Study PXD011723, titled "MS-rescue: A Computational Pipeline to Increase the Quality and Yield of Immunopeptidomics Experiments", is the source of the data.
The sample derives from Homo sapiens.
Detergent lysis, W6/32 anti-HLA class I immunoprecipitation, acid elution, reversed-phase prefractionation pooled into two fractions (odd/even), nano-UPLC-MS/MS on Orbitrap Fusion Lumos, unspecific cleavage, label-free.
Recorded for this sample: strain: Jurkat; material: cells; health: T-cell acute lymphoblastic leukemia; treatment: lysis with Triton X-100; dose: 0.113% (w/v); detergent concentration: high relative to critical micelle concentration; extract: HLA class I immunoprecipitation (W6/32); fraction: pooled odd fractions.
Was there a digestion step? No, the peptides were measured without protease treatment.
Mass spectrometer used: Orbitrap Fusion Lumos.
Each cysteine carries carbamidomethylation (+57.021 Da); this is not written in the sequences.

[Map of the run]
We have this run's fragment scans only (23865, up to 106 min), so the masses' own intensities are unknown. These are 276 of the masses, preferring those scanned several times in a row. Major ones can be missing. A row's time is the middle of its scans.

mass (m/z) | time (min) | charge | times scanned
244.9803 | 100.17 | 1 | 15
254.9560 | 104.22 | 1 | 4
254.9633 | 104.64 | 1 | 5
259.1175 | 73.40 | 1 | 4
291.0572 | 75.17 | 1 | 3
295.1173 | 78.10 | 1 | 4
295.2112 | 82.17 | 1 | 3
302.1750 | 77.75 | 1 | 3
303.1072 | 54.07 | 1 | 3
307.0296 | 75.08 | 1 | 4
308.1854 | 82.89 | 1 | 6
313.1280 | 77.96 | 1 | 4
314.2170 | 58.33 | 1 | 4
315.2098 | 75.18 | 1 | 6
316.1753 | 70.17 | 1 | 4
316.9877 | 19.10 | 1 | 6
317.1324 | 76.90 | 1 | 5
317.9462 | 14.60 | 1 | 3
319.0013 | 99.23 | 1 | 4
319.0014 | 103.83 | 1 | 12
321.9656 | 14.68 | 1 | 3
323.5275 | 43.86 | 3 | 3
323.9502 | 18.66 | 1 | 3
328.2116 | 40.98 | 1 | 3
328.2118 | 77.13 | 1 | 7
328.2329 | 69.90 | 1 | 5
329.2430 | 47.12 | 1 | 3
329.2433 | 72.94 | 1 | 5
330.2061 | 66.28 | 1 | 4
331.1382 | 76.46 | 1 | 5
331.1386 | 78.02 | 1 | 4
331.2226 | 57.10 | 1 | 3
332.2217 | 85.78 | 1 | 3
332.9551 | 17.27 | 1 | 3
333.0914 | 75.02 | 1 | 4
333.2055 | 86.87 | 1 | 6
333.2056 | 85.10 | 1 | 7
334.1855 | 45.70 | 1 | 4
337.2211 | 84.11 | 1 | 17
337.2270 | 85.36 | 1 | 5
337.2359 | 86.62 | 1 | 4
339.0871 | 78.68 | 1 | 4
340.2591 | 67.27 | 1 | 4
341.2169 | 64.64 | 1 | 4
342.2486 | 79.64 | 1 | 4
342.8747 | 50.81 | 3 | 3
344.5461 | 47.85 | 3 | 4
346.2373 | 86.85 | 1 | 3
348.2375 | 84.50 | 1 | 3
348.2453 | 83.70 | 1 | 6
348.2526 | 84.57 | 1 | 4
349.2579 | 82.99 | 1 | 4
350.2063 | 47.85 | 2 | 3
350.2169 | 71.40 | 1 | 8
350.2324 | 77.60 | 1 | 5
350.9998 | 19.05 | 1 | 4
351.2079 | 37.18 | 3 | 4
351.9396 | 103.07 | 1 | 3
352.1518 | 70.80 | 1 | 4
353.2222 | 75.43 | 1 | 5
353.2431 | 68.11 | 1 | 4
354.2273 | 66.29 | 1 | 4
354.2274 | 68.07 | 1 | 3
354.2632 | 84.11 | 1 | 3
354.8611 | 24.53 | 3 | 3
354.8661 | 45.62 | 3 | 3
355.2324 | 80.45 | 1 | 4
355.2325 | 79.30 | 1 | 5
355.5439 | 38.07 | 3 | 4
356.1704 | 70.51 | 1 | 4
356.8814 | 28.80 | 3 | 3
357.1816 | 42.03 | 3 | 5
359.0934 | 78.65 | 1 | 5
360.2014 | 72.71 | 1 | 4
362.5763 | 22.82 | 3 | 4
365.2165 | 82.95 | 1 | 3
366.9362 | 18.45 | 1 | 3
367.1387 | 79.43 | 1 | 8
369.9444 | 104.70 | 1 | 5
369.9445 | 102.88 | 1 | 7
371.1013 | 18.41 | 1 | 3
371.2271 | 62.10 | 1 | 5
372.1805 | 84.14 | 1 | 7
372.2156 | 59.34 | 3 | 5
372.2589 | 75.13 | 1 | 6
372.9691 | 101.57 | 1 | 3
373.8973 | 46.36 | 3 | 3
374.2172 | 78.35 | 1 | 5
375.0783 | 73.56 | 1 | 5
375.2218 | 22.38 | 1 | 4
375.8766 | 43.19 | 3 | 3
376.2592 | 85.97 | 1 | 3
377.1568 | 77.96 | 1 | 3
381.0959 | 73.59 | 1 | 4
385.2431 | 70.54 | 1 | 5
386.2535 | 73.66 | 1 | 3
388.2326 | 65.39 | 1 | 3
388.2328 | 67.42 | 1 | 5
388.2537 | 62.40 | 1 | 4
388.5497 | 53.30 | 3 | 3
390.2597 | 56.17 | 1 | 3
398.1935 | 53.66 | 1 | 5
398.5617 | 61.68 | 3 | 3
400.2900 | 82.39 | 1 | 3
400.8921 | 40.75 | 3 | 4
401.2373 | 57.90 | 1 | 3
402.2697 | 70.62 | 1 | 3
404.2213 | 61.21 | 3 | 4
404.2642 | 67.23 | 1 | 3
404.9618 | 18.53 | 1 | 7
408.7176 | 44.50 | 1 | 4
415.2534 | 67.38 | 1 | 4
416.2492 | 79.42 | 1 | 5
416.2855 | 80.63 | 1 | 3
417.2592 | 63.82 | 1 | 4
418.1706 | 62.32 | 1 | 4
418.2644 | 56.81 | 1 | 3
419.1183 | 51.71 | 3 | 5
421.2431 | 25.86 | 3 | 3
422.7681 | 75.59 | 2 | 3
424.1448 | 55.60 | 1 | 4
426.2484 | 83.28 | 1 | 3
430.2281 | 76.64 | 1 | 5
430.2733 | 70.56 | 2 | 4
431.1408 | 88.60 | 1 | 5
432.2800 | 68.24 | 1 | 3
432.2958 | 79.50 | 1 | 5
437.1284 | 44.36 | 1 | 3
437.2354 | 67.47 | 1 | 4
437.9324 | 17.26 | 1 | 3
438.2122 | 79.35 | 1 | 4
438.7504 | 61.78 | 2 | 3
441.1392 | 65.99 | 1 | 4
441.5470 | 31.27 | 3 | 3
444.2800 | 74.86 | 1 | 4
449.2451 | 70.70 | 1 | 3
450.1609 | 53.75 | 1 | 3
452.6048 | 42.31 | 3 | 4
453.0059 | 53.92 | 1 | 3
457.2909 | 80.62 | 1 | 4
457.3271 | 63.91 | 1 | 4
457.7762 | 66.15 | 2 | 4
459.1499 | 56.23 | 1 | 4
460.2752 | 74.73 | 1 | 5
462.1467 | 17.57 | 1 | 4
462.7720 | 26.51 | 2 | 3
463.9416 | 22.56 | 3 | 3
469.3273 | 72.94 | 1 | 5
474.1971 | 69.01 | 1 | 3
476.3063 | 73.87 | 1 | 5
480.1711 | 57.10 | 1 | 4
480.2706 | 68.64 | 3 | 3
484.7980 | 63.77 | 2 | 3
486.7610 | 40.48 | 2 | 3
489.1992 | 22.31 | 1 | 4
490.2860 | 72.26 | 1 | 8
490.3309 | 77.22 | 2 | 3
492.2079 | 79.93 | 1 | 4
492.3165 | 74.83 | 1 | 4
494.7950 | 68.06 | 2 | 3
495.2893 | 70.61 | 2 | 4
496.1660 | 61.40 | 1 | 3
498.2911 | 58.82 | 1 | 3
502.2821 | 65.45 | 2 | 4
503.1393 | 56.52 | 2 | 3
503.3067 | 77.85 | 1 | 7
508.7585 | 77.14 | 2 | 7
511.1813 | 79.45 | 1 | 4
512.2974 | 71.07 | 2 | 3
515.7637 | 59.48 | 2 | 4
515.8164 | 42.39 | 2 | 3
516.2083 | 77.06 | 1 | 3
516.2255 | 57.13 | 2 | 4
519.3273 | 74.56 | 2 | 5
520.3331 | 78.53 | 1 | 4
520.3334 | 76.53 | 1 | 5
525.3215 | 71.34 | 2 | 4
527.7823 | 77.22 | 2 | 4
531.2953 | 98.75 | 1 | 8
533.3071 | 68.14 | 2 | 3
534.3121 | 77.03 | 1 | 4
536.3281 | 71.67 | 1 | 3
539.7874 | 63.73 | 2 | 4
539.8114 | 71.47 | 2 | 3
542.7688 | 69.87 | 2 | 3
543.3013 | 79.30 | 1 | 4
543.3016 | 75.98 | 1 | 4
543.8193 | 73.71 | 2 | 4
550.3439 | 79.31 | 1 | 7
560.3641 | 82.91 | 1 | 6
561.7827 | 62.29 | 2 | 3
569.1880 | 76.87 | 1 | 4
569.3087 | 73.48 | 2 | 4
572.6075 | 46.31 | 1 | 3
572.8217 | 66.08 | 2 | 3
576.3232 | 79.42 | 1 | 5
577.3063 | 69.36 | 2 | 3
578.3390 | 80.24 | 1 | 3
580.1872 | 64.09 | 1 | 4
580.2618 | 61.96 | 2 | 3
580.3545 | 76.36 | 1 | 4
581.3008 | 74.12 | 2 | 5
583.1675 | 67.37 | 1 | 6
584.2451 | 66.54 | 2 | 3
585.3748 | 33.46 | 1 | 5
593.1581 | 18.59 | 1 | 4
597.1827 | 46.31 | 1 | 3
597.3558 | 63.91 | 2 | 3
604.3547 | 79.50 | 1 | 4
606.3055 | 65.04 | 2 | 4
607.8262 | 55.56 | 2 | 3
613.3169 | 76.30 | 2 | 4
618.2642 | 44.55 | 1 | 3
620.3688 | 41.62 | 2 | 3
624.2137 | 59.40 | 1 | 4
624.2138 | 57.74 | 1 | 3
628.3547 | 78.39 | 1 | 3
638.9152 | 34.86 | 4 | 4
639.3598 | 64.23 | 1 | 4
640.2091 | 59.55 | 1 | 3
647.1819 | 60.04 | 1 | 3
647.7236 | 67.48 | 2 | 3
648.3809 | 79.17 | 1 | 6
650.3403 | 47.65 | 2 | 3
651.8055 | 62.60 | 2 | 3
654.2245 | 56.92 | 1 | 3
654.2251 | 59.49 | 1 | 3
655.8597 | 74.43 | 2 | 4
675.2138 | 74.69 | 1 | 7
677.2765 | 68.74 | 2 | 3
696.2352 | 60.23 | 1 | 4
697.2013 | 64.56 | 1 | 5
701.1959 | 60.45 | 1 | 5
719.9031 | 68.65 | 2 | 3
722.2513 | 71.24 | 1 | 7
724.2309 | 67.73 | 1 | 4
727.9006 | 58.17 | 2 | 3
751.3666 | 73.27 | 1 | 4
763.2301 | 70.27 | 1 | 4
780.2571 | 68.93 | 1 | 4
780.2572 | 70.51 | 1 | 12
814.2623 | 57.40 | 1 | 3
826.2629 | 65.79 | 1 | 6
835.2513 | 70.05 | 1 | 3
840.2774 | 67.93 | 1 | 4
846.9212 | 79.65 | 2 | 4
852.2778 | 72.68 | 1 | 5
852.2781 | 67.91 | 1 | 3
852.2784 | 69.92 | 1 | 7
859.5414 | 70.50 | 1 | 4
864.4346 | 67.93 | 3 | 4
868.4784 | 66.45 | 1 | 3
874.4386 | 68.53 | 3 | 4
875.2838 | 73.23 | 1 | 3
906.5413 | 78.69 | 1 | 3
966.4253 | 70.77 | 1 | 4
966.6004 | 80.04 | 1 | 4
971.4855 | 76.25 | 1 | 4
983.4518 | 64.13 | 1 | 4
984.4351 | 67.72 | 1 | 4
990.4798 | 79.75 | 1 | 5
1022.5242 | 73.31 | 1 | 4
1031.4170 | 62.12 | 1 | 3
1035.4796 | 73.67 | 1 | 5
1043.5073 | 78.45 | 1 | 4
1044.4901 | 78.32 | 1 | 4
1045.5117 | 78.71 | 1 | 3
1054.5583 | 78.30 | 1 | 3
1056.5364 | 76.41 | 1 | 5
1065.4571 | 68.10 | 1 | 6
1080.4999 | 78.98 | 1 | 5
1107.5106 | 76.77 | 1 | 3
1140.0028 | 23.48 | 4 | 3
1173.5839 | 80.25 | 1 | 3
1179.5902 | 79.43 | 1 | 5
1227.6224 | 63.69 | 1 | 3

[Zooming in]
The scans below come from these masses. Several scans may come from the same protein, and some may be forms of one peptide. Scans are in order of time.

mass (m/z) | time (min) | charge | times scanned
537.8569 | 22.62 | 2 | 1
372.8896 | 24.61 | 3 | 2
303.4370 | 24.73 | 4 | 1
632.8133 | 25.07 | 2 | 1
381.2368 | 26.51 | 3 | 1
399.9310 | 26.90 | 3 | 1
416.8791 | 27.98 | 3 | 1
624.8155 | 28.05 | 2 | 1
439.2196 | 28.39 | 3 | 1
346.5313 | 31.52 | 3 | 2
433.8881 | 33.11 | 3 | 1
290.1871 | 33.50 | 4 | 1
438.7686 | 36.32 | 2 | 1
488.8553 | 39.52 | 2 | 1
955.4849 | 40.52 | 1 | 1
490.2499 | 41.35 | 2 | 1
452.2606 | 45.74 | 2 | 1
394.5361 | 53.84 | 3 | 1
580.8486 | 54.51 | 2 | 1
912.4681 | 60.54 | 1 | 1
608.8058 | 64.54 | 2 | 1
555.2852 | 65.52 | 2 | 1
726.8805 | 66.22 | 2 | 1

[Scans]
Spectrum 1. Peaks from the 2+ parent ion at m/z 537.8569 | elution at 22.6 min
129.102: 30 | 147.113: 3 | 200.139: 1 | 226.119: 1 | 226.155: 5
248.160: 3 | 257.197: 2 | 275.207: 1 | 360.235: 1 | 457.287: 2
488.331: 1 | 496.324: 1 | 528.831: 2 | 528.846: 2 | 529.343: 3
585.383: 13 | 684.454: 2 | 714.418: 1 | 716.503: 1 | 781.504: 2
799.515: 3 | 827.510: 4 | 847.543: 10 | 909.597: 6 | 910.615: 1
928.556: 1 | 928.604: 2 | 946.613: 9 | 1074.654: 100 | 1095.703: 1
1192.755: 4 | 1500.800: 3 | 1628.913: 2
Candidate peptides: {"KVMTKVIKK": 0.90}
Protein: TPR and ankyrin repeat-containing protein 1 (TRANK1, O15050)
Fragment matches: 129.10 [y1-18], 847.54 [y7], 946.61 [y8], 529.34 [prec-17^2+], 147.11 [y1], 928.60 [b8], 528.85 [prec-18^2+], 257.20 [y2-18], 716.50 [y6], 275.21 [y2]

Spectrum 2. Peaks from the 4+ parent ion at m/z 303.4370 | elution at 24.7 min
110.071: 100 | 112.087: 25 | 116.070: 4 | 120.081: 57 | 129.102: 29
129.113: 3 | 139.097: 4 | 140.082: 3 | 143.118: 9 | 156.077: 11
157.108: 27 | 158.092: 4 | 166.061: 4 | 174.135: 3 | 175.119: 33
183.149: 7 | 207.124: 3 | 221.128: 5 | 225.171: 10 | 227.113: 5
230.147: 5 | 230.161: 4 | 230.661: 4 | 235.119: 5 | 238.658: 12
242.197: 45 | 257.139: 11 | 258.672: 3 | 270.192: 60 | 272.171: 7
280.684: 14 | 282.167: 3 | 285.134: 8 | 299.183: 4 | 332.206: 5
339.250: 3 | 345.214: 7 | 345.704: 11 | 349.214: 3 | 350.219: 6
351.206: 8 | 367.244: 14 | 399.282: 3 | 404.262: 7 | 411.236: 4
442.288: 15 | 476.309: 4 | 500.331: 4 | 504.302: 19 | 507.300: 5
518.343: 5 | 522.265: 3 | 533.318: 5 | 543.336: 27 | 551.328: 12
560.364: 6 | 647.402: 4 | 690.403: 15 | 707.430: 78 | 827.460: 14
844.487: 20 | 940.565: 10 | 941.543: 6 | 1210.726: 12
Candidate peptides: {"RLPHFTKRR": 0.99}
Protein: Transcription elongation factor SPT6 (SUPT6H, Q7KZ85)
Fragment matches: 110.07 [H immonium], 707.43 [y5], 270.19 [b2], 120.08 [F immonium], 242.20 [a2], 175.12 [y1], 157.11 [y1-18], 543.34 [y4-17], 112.09 [R-17 immonium], 844.49 [y6], 504.30 [b4], 442.29 [y3-17], 690.40 [y5-17], 827.46 [y6-17], 280.68 [y4^2+], 367.24 [b3], 1210.73 [prec], 257.14 [internal HF-28], 345.70 [y5-17^2+], 285.13 [internal HF], 272.17 [y4-17^2+], 345.21 [y5-18^2+], 350.22 [b3-17], 560.36 [y4], 941.54 [y7], 533.32 [internal FTKR], 235.12 [internal PH], 230.16 [y3^2+], 476.31 [a4], 299.18 [prec-17^4+], 158.09 [y1-17], 339.25 [a3], 129.11 [a1], 282.17 [y6^3+], 207.12 [internal PH-28]

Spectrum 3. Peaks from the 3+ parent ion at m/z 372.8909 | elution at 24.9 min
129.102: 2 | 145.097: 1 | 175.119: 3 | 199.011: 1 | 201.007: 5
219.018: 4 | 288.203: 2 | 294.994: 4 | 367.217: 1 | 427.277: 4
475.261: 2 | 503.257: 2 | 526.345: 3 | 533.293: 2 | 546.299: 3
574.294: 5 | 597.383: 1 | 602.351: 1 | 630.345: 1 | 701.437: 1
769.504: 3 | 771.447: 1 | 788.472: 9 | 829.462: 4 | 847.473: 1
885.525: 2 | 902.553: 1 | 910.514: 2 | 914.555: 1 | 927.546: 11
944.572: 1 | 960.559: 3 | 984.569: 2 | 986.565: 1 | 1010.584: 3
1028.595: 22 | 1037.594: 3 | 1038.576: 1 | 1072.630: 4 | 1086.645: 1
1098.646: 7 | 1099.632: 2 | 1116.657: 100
Candidate peptides: {"ATRSSAVRLR": 0.99}
Protein: Vimentin (VIM, P08670)
Fragment matches: 1116.66 [prec], 1028.60 [y9-17], 927.55 [y8-17], 788.47 [y7], 574.29 [b6], 427.28 [y3-17], 829.46 [b8], 526.35 [y4-17], 546.30 [a6], 175.12 [y1], 288.20 [y2], 503.26 [b5], 475.26 [a5], 771.45 [y7-17], 597.38 [y5-17], 944.57 [y8], 701.44 [y6], 367.22 [prec-17^3+], 145.10 [a2]

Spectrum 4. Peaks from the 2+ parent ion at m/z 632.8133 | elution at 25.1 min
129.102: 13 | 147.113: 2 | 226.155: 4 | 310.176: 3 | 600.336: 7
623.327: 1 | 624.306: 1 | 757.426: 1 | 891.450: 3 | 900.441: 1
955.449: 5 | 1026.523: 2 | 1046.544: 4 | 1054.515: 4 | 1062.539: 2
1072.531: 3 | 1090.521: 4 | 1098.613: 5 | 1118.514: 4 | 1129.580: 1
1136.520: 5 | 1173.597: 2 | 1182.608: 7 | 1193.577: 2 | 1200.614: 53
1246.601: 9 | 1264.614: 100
Candidate peptides: {"AM[Oxidation]YSRKAMYK": 0.60, "AMYSRKAM[Oxidation]YK": 0.30}
Protein: Large ribosomal subunit protein eL6 (RPL6, Q02878)
Fragment matches for the leading candidate: 1264.61 [prec], 129.10 [y1-18], 955.45 [b8], 1118.51 [b9], 1090.52 [a9], 1046.54 [y8], 1054.52 [b9-64], 310.18 [y2], 891.45 [b8-64], 147.11 [y1], 1193.58 [y9], 623.33 [y5-17], 1129.58 [y9-64]

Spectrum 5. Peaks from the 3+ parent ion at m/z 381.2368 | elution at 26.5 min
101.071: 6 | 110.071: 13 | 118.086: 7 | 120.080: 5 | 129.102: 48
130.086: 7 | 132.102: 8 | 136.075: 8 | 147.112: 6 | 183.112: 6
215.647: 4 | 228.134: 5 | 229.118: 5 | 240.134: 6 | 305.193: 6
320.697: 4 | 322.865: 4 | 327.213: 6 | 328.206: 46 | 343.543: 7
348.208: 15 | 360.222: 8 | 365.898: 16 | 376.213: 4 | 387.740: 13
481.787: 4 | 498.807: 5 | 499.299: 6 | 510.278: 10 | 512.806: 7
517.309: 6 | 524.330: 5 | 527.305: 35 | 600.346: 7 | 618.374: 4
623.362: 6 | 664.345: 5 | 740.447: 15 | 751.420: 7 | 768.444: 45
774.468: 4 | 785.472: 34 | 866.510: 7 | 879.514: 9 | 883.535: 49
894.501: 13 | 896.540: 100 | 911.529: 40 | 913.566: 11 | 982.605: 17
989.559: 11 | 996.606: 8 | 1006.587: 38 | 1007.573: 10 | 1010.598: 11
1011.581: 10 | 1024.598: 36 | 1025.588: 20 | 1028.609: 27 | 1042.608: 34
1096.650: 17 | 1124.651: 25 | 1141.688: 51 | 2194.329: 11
Candidate peptides: {"RVAYKRHVL": 0.90}
Protein: Sentrin-specific protease 3 (SENP3, Q9H4L4)
Fragment matches: 1141.69 [prec], 883.54 [a7], 911.53 [b7], 982.61 [a8], 387.74 [b6^2+], 110.07 [H immonium], 894.50 [b7-17], 1010.60 [b8], 136.08 [Y immonium], 132.10 [y1], 327.21 [b3], 120.08 [b2-17^2+], 524.33 [y4], 618.37 [b5], 774.47 [b6]

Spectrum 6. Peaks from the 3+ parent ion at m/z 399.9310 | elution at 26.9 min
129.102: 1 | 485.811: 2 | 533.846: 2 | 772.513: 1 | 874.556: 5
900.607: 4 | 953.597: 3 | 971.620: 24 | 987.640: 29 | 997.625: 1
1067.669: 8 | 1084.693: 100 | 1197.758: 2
Candidate peptides: {"IPSKSRLKRL": 0.99}
Protein: Chromatin assembly factor 1 subunit A (CHAF1A, Q13111)
Fragment matches: 1084.69 [y9], 987.64 [y8], 1067.67 [y9-17], 900.61 [y7], 485.81 [y8-17^2+], 533.85 [b9^2+], 772.51 [y6]

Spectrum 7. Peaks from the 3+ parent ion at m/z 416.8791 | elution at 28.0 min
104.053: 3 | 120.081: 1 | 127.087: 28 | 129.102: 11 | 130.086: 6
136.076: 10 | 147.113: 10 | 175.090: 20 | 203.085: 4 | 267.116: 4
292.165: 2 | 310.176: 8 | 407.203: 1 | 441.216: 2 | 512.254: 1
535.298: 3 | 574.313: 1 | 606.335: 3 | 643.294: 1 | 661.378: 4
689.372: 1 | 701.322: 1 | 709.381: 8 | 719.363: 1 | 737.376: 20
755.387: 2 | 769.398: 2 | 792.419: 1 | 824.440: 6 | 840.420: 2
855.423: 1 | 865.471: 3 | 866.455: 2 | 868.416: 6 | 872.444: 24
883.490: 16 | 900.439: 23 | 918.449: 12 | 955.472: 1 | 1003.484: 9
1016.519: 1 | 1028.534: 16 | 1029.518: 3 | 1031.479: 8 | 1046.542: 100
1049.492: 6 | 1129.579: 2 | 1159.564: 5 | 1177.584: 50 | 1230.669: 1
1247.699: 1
Candidate peptides: {"AMYSRKAMYK": 0.99}
Protein: Large ribosomal subunit protein eL6 (RPL6, Q02878)
Fragment matches: 1046.54 [y8], 1177.58 [y9], 737.38 [b6], 175.09 [a2], 883.49 [y7], 1028.53 [y8-18], 129.10 [y1-18], 136.08 [Y immonium], 147.11 [y1], 310.18 [y2], 709.38 [a6], 130.09 [y1-17], 203.09 [b2], 104.05 [M immonium], 1029.52 [y8-17], 865.47 [y7-18], 535.30 [internal YSRK], 866.46 [y7-17], 441.22 [y3], 292.17 [y2-18], 512.25 [y4], 407.20 [internal YSR], 719.36 [b6-18]

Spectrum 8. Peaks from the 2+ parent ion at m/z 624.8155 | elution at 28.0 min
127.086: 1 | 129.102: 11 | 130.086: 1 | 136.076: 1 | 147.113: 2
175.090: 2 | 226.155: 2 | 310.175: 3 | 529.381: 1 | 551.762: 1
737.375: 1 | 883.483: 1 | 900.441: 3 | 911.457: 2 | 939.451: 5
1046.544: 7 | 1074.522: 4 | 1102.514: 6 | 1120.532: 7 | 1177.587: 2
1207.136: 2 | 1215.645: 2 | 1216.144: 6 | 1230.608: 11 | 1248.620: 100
Same neutral mass as scan 7, at another charge and at about the same time. The peaks in common include that scan's b6, y1, y2, y7, y8 and y9.
Candidate peptides: {"AMYSRKAMYK": 0.99}
Protein: Large ribosomal subunit protein eL6 (RPL6, Q02878)
Fragment matches: 1248.62 [prec], 129.10 [y1-18], 1046.54 [y8], 1102.51 [b9], 939.45 [b8], 1074.52 [a9], 310.18 [y2], 147.11 [y1], 911.46 [a8], 1177.59 [y9], 175.09 [a2], 130.09 [y1-17], 883.48 [y7], 737.38 [b6], 136.08 [Y immonium], 551.76 [b9^2+]

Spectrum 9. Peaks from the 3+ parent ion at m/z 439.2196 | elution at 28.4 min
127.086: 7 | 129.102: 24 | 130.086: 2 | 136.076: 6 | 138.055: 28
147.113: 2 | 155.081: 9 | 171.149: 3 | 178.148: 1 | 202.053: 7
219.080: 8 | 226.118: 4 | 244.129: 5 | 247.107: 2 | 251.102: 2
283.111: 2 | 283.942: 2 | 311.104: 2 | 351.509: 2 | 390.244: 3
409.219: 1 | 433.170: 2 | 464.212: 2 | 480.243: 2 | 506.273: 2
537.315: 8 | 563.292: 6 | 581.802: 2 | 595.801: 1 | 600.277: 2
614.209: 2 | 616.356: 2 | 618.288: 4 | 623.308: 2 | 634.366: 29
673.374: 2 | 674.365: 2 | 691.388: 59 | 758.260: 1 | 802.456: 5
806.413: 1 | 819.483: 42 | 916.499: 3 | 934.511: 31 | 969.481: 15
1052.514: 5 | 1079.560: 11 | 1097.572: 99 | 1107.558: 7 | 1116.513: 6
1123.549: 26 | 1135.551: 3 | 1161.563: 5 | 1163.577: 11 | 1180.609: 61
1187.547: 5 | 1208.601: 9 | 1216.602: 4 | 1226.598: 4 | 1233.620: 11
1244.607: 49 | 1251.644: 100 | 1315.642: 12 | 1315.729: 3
Candidate peptides: {"AM[Oxidation]YDKGPFRSK": 0.99}
Protein: NAD(P)H dehydrogenase [quinone] 1 (NQO1, P15559)
Fragment matches: 1097.57 [y9], 1180.61 [y10-64], 691.39 [y6], 1244.61 [y10], 819.48 [y7], 934.51 [y8], 634.37 [y5], 129.10 [y1-18], 1315.64 [prec], 1079.56 [y9-18], 155.08 [b2-64], 219.08 [b2], 537.32 [y4], 136.08 [Y immonium], 802.46 [y7-17], 244.13 [internal DK], 1226.60 [y10-18], 618.29 [b6-64], 390.24 [y3], 916.50 [y8-18], 673.37 [y6-18], 433.17 [b4-64], 464.21 [internal YDKG], 147.11 [y1], 283.11 [internal M[Oxidation]Y-28], 674.37 [y6-17], 130.09 [y1-17], 616.36 [y5-18], 311.10 [internal M[Oxidation]Y]

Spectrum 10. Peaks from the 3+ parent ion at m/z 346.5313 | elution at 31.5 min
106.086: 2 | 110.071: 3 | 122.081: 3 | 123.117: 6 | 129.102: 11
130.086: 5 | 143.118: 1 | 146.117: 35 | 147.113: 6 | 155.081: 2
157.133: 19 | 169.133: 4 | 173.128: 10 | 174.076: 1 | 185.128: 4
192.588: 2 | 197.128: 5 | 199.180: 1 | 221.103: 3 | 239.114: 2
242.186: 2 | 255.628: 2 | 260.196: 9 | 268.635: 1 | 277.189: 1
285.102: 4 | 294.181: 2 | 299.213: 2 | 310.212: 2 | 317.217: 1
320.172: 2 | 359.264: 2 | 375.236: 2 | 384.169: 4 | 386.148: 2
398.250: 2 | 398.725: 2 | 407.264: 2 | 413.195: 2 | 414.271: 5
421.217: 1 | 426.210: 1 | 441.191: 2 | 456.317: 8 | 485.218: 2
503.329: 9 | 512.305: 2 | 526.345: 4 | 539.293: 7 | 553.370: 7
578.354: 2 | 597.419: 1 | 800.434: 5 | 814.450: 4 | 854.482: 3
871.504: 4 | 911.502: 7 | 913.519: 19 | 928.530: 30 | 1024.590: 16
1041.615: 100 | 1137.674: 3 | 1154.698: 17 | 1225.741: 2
Candidate peptides: {"VM[Oxidation]HTPPVLK": 0.90}
Protein: Proliferation marker protein Ki-67 (MKI67, P46013)
Fragment matches: 129.10 [y1-18], 260.20 [y2], 456.32 [y4], 553.37 [y5], 147.11 [y1], 130.09 [y1-17], 384.17 [b3], 110.07 [H immonium], 485.22 [b4], 359.26 [y3], 320.17 [b3-64], 192.59 [b3^2+], 242.19 [y2-18], 277.19 [y5^2+], 421.22 [b4-64]

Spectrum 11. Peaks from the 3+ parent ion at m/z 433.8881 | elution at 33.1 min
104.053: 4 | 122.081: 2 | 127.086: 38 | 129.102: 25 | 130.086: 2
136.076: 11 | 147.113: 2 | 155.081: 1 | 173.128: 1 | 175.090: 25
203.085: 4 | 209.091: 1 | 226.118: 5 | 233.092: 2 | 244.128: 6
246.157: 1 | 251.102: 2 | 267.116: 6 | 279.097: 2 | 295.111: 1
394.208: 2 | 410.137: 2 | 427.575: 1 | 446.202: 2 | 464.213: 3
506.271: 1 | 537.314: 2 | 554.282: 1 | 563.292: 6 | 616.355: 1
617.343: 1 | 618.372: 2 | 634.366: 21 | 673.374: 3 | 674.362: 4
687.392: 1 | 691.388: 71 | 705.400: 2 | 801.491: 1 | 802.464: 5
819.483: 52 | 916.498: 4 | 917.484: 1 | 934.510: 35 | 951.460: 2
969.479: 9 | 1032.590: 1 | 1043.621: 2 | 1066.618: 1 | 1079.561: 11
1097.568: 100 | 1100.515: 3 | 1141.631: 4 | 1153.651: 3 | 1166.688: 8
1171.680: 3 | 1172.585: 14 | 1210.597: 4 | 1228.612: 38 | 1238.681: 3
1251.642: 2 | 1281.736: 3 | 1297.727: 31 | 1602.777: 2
Against scan 9, this peptide measures about 15.99 Da lighter. The peaks in common include scan 9's y1, y4, y5, y6, y7, y8 and y9. Moved by the same mass: scan 9's b2 to 203.09, y10 to 1228.61.
Candidate peptides: {"AMYDKGPFRSK": 0.99}
Protein: NAD(P)H dehydrogenase [quinone] 1 (NQO1, P15559)
Fragment matches: 1097.57 [y9], 691.39 [y6], 819.48 [y7], 127.09 [internal GP-28], 1228.61 [y10], 934.51 [y8], 175.09 [a2], 129.10 [y1-18], 634.37 [y5], 136.08 [Y immonium], 1079.56 [y9-18], 267.12 [internal MY-28], 244.13 [internal DK], 203.09 [b2], 674.36 [y6-17], 916.50 [y8-18], 1210.60 [y10-18], 104.05 [M immonium], 673.37 [y6-18], 464.21 [internal YDKG], 130.09 [y1-17], 279.10 [internal YD], 537.31 [y4], 251.10 [internal YD-28], 147.11 [y1], 410.14 [internal MYD], 295.11 [internal MY], 917.48 [y8-17], 155.08 [internal GP], 616.36 [y5-18], 617.34 [y5-17]

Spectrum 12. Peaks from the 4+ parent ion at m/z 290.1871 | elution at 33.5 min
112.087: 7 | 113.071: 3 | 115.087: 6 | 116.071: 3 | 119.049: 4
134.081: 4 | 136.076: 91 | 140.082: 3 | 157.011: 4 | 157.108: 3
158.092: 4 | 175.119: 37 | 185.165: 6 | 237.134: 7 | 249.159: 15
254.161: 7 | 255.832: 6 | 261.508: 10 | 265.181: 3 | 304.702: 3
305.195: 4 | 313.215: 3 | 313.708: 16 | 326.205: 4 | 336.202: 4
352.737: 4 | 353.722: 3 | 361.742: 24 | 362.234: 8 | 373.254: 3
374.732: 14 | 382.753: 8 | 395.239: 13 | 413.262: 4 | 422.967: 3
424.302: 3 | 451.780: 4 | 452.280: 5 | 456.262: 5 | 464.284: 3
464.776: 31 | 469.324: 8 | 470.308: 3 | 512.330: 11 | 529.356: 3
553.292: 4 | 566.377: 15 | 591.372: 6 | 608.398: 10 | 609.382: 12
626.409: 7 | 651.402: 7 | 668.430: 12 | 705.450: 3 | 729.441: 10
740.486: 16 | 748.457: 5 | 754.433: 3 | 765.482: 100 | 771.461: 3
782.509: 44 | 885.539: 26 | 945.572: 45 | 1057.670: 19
Candidate peptides: none found

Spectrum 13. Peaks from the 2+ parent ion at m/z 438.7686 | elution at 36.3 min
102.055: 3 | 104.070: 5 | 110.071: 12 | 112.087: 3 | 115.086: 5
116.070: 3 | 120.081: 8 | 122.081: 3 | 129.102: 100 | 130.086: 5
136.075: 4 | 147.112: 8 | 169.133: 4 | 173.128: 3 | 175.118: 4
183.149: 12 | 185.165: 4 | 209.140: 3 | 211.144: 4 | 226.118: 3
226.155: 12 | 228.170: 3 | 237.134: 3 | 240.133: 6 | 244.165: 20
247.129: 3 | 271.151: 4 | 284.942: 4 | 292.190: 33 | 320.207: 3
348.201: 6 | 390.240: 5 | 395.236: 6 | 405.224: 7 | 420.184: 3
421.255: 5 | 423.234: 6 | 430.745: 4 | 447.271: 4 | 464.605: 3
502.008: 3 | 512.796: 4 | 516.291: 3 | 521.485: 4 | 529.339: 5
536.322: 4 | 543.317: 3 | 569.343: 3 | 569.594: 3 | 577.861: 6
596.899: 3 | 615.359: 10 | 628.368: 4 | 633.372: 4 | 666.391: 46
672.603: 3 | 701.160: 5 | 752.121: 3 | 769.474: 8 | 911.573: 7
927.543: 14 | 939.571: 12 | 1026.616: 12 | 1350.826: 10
Candidate peptides: {"PLHVSVPK": 0.99}
Protein: WD repeat-containing protein 17 (WDR17, Q8IZU2)
Fragment matches: 129.10 [y1-18], 666.39 [y6], 244.17 [y2], 110.07 [H immonium], 183.15 [a2], 226.16 [y2-18], 615.36 [b6-18], 147.11 [y1], 348.20 [b3], 423.23 [internal HVSV], 529.34 [y5], 130.09 [y1-17], 390.24 [y7^2+], 447.27 [b4], 633.37 [b6], 211.14 [b2], 516.29 [b5-18], 320.21 [a3]

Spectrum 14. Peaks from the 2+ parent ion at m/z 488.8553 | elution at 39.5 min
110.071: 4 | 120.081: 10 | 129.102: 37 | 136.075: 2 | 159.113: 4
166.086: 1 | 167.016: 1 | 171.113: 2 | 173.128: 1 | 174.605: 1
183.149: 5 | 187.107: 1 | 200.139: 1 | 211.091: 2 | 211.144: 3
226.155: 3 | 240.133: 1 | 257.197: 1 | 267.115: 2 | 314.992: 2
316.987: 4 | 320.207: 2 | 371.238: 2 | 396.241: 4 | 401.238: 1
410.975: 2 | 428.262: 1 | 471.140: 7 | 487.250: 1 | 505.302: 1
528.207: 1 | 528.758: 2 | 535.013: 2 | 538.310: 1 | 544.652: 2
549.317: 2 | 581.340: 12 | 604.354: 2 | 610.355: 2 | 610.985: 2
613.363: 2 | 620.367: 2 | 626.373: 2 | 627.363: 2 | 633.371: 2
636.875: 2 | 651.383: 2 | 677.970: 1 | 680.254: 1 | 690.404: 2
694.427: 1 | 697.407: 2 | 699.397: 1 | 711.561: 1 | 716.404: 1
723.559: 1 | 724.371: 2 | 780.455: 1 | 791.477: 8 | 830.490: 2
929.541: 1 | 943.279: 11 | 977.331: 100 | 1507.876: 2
Candidate peptides: {"KHLILLIK-[Amidated]": 0.60}
Protein: E3 ubiquitin-protein ligase UBR4 (UBR4, Q5T4S7), if the peptide is right
Fragment matches: 129.10 [y1-17], 110.07 [H immonium], 711.56 [y6]

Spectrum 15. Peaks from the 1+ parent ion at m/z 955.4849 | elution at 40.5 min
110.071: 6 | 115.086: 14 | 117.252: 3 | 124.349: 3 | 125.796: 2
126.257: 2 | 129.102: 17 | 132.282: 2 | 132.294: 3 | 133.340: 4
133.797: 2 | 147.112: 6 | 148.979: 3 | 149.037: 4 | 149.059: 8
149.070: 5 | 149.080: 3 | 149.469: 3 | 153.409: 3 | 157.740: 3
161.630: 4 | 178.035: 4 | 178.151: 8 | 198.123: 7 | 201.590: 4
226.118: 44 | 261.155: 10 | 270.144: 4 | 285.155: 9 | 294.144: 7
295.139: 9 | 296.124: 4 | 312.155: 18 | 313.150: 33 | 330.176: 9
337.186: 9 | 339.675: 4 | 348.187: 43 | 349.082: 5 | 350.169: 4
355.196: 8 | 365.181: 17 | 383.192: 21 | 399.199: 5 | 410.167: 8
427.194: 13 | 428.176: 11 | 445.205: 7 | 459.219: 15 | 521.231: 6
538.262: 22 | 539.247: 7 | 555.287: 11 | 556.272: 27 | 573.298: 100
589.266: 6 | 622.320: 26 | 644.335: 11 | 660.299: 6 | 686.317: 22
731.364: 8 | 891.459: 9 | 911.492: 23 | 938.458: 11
Candidate peptides: {"[Gln->pyro-Glu]-QISAPQSNK": 0.99}
Protein: Nuclear pore complex protein Nup93 (NUP93, Q8N1F7)
Fragment matches: 573.30 [y5], 226.12 [internal PQ], 348.19 [y3], 313.15 [internal PQS], 556.27 [y5-17], 383.19 [b4], 312.16 [b3], 365.18 [b4-18], 129.10 [y1-18], 459.22 [y4-17], 427.19 [internal PQSN], 644.34 [y6], 555.29 [y5-18], 938.46 [prec-17], 261.16 [y2], 295.14 [internal PQS-18], 330.18 [y3-18], 355.20 [a4], 731.36 [y7], 198.12 [internal PQ-28], 147.11 [y1]

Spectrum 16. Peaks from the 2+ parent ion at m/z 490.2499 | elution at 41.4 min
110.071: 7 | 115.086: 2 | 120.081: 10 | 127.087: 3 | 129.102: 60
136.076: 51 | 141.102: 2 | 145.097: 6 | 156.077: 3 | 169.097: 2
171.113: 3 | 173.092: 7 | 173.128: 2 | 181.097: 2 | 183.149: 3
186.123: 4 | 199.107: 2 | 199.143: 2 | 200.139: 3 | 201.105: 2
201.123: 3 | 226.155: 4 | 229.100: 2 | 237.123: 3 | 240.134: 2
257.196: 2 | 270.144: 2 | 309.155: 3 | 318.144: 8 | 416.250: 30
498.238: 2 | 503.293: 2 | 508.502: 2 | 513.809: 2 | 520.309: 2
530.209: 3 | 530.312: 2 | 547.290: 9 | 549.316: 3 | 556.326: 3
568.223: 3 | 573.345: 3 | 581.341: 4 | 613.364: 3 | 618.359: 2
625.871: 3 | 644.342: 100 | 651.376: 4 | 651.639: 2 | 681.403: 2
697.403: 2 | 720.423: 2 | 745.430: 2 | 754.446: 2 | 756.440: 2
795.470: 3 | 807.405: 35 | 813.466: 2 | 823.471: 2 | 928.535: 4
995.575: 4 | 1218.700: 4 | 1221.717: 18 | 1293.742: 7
Candidate peptides: {"ATYPMPTAK": 0.99}
Protein: Ankyrin repeat domain-containing protein 17 (ANKRD17, O75179)
Fragment matches: 644.34 [y6], 129.10 [y1-18], 136.08 [Y immonium], 807.41 [y7], 416.25 [y4], 547.29 [y5], 318.14 [b3-18], 173.09 [b2], 145.10 [a2], 200.14 [y2-18], 171.11 [internal PT-28], 201.12 [y2-17], 199.11 [internal PT], 229.10 [internal PM], 498.24 [internal PMPTA], 181.10 [internal PT-18], 270.14 [internal PTA], 201.11 [internal PM-28]

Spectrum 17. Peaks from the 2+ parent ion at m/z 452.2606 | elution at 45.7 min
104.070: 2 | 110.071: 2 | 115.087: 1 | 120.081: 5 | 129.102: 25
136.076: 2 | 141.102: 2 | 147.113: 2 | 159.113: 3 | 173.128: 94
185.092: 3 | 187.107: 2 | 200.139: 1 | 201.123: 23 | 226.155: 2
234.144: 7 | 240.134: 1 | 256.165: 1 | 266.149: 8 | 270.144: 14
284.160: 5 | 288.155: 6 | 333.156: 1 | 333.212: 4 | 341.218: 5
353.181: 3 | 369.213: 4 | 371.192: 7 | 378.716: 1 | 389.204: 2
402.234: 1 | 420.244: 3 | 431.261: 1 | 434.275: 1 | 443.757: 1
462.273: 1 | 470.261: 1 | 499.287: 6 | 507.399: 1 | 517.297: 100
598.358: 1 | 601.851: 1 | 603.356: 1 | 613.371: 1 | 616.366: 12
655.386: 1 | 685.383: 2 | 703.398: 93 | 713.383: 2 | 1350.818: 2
Candidate peptides: {"SLSVPSVSK": 0.99}
Protein: Guided entry of tail-anchored proteins factor CAMLG (CAMLG, P49069)
Fragment matches: 517.30 [y5], 173.13 [a2], 703.40 [y7], 129.10 [y1-18], 201.12 [b2], 270.14 [b3-18], 616.37 [y6], 266.15 [internal SVP-18], 234.14 [y2], 371.19 [internal SVPS], 288.16 [b3], 499.29 [y5-18], 284.16 [internal SVP], 333.21 [y3], 369.21 [b4-18], 159.11 [internal SV-28], 185.09 [internal PS], 420.24 [y4], 685.38 [y7-18], 187.11 [internal SV], 147.11 [y1], 402.23 [y4-18], 598.36 [y6-18]

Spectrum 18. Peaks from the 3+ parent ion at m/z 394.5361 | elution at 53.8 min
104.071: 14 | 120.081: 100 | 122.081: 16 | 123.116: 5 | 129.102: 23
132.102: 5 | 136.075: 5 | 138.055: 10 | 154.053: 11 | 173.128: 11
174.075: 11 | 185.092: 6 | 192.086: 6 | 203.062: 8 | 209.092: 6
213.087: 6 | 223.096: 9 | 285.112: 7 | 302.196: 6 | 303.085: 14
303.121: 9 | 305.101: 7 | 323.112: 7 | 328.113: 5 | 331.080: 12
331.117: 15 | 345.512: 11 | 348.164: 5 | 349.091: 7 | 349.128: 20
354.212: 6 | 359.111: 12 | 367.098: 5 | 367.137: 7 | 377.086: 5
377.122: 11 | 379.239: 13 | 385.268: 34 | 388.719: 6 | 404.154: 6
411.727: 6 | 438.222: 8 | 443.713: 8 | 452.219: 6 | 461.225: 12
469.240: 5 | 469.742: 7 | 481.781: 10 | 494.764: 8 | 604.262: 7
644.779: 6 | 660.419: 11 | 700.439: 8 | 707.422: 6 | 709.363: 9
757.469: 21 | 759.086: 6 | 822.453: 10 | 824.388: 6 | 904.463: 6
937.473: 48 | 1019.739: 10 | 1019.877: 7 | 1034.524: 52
Candidate peptides: {"FPDDGRKSFL": 0.99}
Protein: Coiled-coil domain-containing protein 15 (CCDC15, Q0P6D6)
Fragment matches: 120.08 [F immonium], 1034.52 [y9], 937.47 [y8], 345.51 [y9^3+], 822.45 [y7], 707.42 [y6], 354.21 [y6^2+], 411.73 [y7^2+], 452.22 [b8^2+], 132.10 [y1], 328.11 [internal PDD], 469.24 [y8^2+]

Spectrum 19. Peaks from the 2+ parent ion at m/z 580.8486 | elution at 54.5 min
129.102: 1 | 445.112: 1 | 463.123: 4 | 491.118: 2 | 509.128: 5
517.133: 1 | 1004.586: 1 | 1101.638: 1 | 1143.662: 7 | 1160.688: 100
Candidate peptides: {"RLYLNVLNR": 0.60}
Protein: Mitochondrial-processing peptidase subunit alpha (PMPCA, Q10713), if the peptide is right
Fragment matches: 1160.69 [prec], 1004.59 [y8]

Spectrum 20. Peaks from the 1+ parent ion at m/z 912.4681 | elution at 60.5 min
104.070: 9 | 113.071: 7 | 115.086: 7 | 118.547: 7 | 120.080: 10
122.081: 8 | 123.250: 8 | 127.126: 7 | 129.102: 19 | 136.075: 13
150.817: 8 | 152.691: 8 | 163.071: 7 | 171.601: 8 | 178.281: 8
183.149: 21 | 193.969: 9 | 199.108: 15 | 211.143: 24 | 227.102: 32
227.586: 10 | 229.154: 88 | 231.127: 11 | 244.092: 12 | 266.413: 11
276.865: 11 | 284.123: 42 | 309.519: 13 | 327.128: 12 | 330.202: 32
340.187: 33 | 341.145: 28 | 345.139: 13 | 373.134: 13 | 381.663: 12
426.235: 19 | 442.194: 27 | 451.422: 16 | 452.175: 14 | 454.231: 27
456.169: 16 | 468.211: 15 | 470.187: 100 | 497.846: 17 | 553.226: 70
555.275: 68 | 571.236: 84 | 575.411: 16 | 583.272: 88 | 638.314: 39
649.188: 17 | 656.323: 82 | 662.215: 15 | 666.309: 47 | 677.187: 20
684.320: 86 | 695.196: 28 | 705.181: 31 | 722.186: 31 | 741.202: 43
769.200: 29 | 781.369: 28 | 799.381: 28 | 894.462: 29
Candidate peptides: {"LPEGGETPL": 0.75, "LPEGGETPI": 0.20}
Protein: Gelsolin (GSN, P06396) (or a close relative)
Fragment matches for the leading candidate: 470.19 [internal PEGGE], 583.27 [b6], 229.15 [y2], 684.32 [b7], 571.24 [internal PEGGET], 656.32 [a7], 555.28 [y6-18], 666.31 [b7-18], 284.12 [internal PEG], 340.19 [b3], 330.20 [y3], 894.46 [prec-18], 781.37 [b8], 799.38 [y8], 341.15 [internal PEGG], 454.23 [b5], 211.14 [b2], 183.15 [a2], 426.24 [a5], 373.13 [internal EGGE], 345.14 [internal GGET], 244.09 [internal EGG]

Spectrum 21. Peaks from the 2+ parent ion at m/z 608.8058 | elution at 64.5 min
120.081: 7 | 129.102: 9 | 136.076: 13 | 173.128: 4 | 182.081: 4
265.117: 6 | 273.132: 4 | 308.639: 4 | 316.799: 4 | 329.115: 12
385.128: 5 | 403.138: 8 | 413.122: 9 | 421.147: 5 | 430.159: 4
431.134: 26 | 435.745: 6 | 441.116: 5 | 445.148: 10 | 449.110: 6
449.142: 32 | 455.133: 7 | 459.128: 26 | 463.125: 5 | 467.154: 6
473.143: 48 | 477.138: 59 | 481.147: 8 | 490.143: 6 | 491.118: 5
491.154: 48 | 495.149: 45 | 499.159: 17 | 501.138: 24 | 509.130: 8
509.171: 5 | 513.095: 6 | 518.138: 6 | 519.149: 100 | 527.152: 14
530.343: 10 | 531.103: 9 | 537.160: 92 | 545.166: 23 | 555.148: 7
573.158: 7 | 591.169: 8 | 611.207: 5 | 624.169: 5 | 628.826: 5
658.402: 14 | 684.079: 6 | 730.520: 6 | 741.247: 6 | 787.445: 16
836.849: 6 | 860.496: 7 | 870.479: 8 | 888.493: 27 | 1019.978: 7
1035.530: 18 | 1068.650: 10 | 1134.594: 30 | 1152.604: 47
Candidate peptides: {"FRLLQETM[Oxidation]Y": 0.90}
Protein: G2/mitotic-specific cyclin-B1 (CCNB1, P14635)
Fragment matches: 888.49 [b7], 1035.53 [b8], 787.45 [b6], 658.40 [b5], 136.08 [Y immonium], 329.12 [y2], 530.34 [b4], 870.48 [b7-18], 120.08 [F immonium], 860.50 [a7], 265.12 [y2-64], 435.75 [b7-18^2+], 430.16 [y3], 182.08 [y1]

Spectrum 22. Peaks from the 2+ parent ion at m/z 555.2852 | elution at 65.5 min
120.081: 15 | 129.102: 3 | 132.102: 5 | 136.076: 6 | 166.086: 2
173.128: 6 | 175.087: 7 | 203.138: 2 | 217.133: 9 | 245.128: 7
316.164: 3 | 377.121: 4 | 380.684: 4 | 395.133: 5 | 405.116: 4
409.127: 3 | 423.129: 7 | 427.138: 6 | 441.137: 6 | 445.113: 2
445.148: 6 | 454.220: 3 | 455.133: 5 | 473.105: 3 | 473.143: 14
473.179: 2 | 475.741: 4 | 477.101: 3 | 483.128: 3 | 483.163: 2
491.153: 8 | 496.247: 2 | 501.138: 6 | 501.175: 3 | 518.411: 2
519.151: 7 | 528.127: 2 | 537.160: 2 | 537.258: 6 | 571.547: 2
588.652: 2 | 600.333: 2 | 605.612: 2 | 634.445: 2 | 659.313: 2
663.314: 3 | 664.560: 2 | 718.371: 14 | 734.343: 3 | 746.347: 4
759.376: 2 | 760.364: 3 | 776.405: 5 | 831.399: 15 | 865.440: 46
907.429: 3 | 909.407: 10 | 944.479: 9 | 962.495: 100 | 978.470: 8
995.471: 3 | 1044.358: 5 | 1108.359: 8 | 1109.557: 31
Candidate peptides: {"FPFTREEAL": 0.99}
Protein: E3 ubiquitin-protein ligase UBR4 (UBR4, Q5T4S7)
Fragment matches: 962.50 [y8], 865.44 [y7], 1109.56 [prec], 120.08 [F immonium], 718.37 [y6], 217.13 [a2], 944.48 [y8-18], 978.47 [b8], 245.13 [b2], 132.10 [y1], 907.43 [b7], 454.22 [b7^2+], 760.36 [internal PFTREE], 203.14 [y2]

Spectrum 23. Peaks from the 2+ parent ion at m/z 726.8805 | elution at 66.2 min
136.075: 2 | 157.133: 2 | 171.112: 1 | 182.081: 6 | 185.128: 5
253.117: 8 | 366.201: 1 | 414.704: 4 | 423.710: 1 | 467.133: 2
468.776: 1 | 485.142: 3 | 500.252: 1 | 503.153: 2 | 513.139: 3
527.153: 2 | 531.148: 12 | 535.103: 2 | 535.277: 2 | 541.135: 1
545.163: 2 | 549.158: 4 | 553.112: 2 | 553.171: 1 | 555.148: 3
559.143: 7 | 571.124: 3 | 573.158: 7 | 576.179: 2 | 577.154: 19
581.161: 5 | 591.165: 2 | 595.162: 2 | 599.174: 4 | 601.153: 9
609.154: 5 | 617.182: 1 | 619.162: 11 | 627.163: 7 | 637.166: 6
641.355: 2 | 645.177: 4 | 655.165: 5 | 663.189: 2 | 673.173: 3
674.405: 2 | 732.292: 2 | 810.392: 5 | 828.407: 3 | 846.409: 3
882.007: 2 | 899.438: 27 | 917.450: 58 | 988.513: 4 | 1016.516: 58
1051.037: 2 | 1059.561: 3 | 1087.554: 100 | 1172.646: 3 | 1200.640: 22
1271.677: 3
Candidate peptides: {"RLMNETTAVALAY": 0.99}
Protein: Heat shock 70 kDa protein 4 (HSPA4, P34932) (or a close relative)
Fragment matches: 1087.55 [b10], 1016.52 [b9], 917.45 [b8], 899.44 [b8-18], 1200.64 [b11], 253.12 [y2], 182.08 [y1], 185.13 [internal AL], 414.70 [b7-18^2+], 846.41 [b7], 1059.56 [a10], 1172.65 [a11], 1271.68 [b12], 828.41 [b7-18], 136.08 [Y immonium], 535.28 [b10-18^2+], 157.13 [internal AL-28], 500.25 [b9-17^2+], 423.71 [b7^2+], 366.20 [y3], 171.11 [internal AV]

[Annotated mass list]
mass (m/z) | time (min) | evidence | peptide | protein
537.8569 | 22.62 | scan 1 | KVMTKVIKK | TRANK1
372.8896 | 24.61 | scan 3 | ATRSSAVRLR | VIM
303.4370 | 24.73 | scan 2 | RLPHFTKRR | SUPT6H
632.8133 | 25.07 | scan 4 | AM[Oxidation]YSRKAMYK (site uncertain) | RPL6
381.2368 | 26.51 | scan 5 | RVAYKRHVL | SENP3
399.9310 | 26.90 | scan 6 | IPSKSRLKRL | CHAF1A
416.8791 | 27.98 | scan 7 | AMYSRKAMYK | RPL6
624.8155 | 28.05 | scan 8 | AMYSRKAMYK | RPL6
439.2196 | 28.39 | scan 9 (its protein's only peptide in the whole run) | AM[Oxidation]YDKGPFRSK | NQO1 (rests on one peptide)
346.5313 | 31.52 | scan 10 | VM[Oxidation]HTPPVLK | MKI67
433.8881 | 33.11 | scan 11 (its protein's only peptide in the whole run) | AMYDKGPFRSK | NQO1 (rests on one peptide)
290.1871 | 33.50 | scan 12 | unlabelled | -
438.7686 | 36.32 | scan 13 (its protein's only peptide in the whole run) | PLHVSVPK | WDR17 (rests on one peptide)
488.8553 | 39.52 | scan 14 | KHLILLIK-[Amidated] (uncertain) | UBR4, if the peptide is right
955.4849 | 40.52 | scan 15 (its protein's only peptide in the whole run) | [Gln->pyro-Glu]-QISAPQSNK | NUP93 (rests on one peptide)
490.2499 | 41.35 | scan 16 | ATYPMPTAK | ANKRD17
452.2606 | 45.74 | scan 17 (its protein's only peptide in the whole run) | SLSVPSVSK | CAMLG (rests on one peptide)
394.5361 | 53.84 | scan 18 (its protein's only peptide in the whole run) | FPDDGRKSFL | CCDC15 (rests on one peptide)
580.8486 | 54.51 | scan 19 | RLYLNVLNR (uncertain) | PMPCA, if the peptide is right
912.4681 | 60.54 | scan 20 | LPEGGETPL (I or L uncertain) | GSN (or a close relative)
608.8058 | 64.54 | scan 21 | FRLLQETM[Oxidation]Y | CCNB1
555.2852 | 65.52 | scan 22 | FPFTREEAL | UBR4
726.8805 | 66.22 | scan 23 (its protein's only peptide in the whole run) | RLMNETTAVALAY | HSPA4 (or a close relative) (rests on one peptide)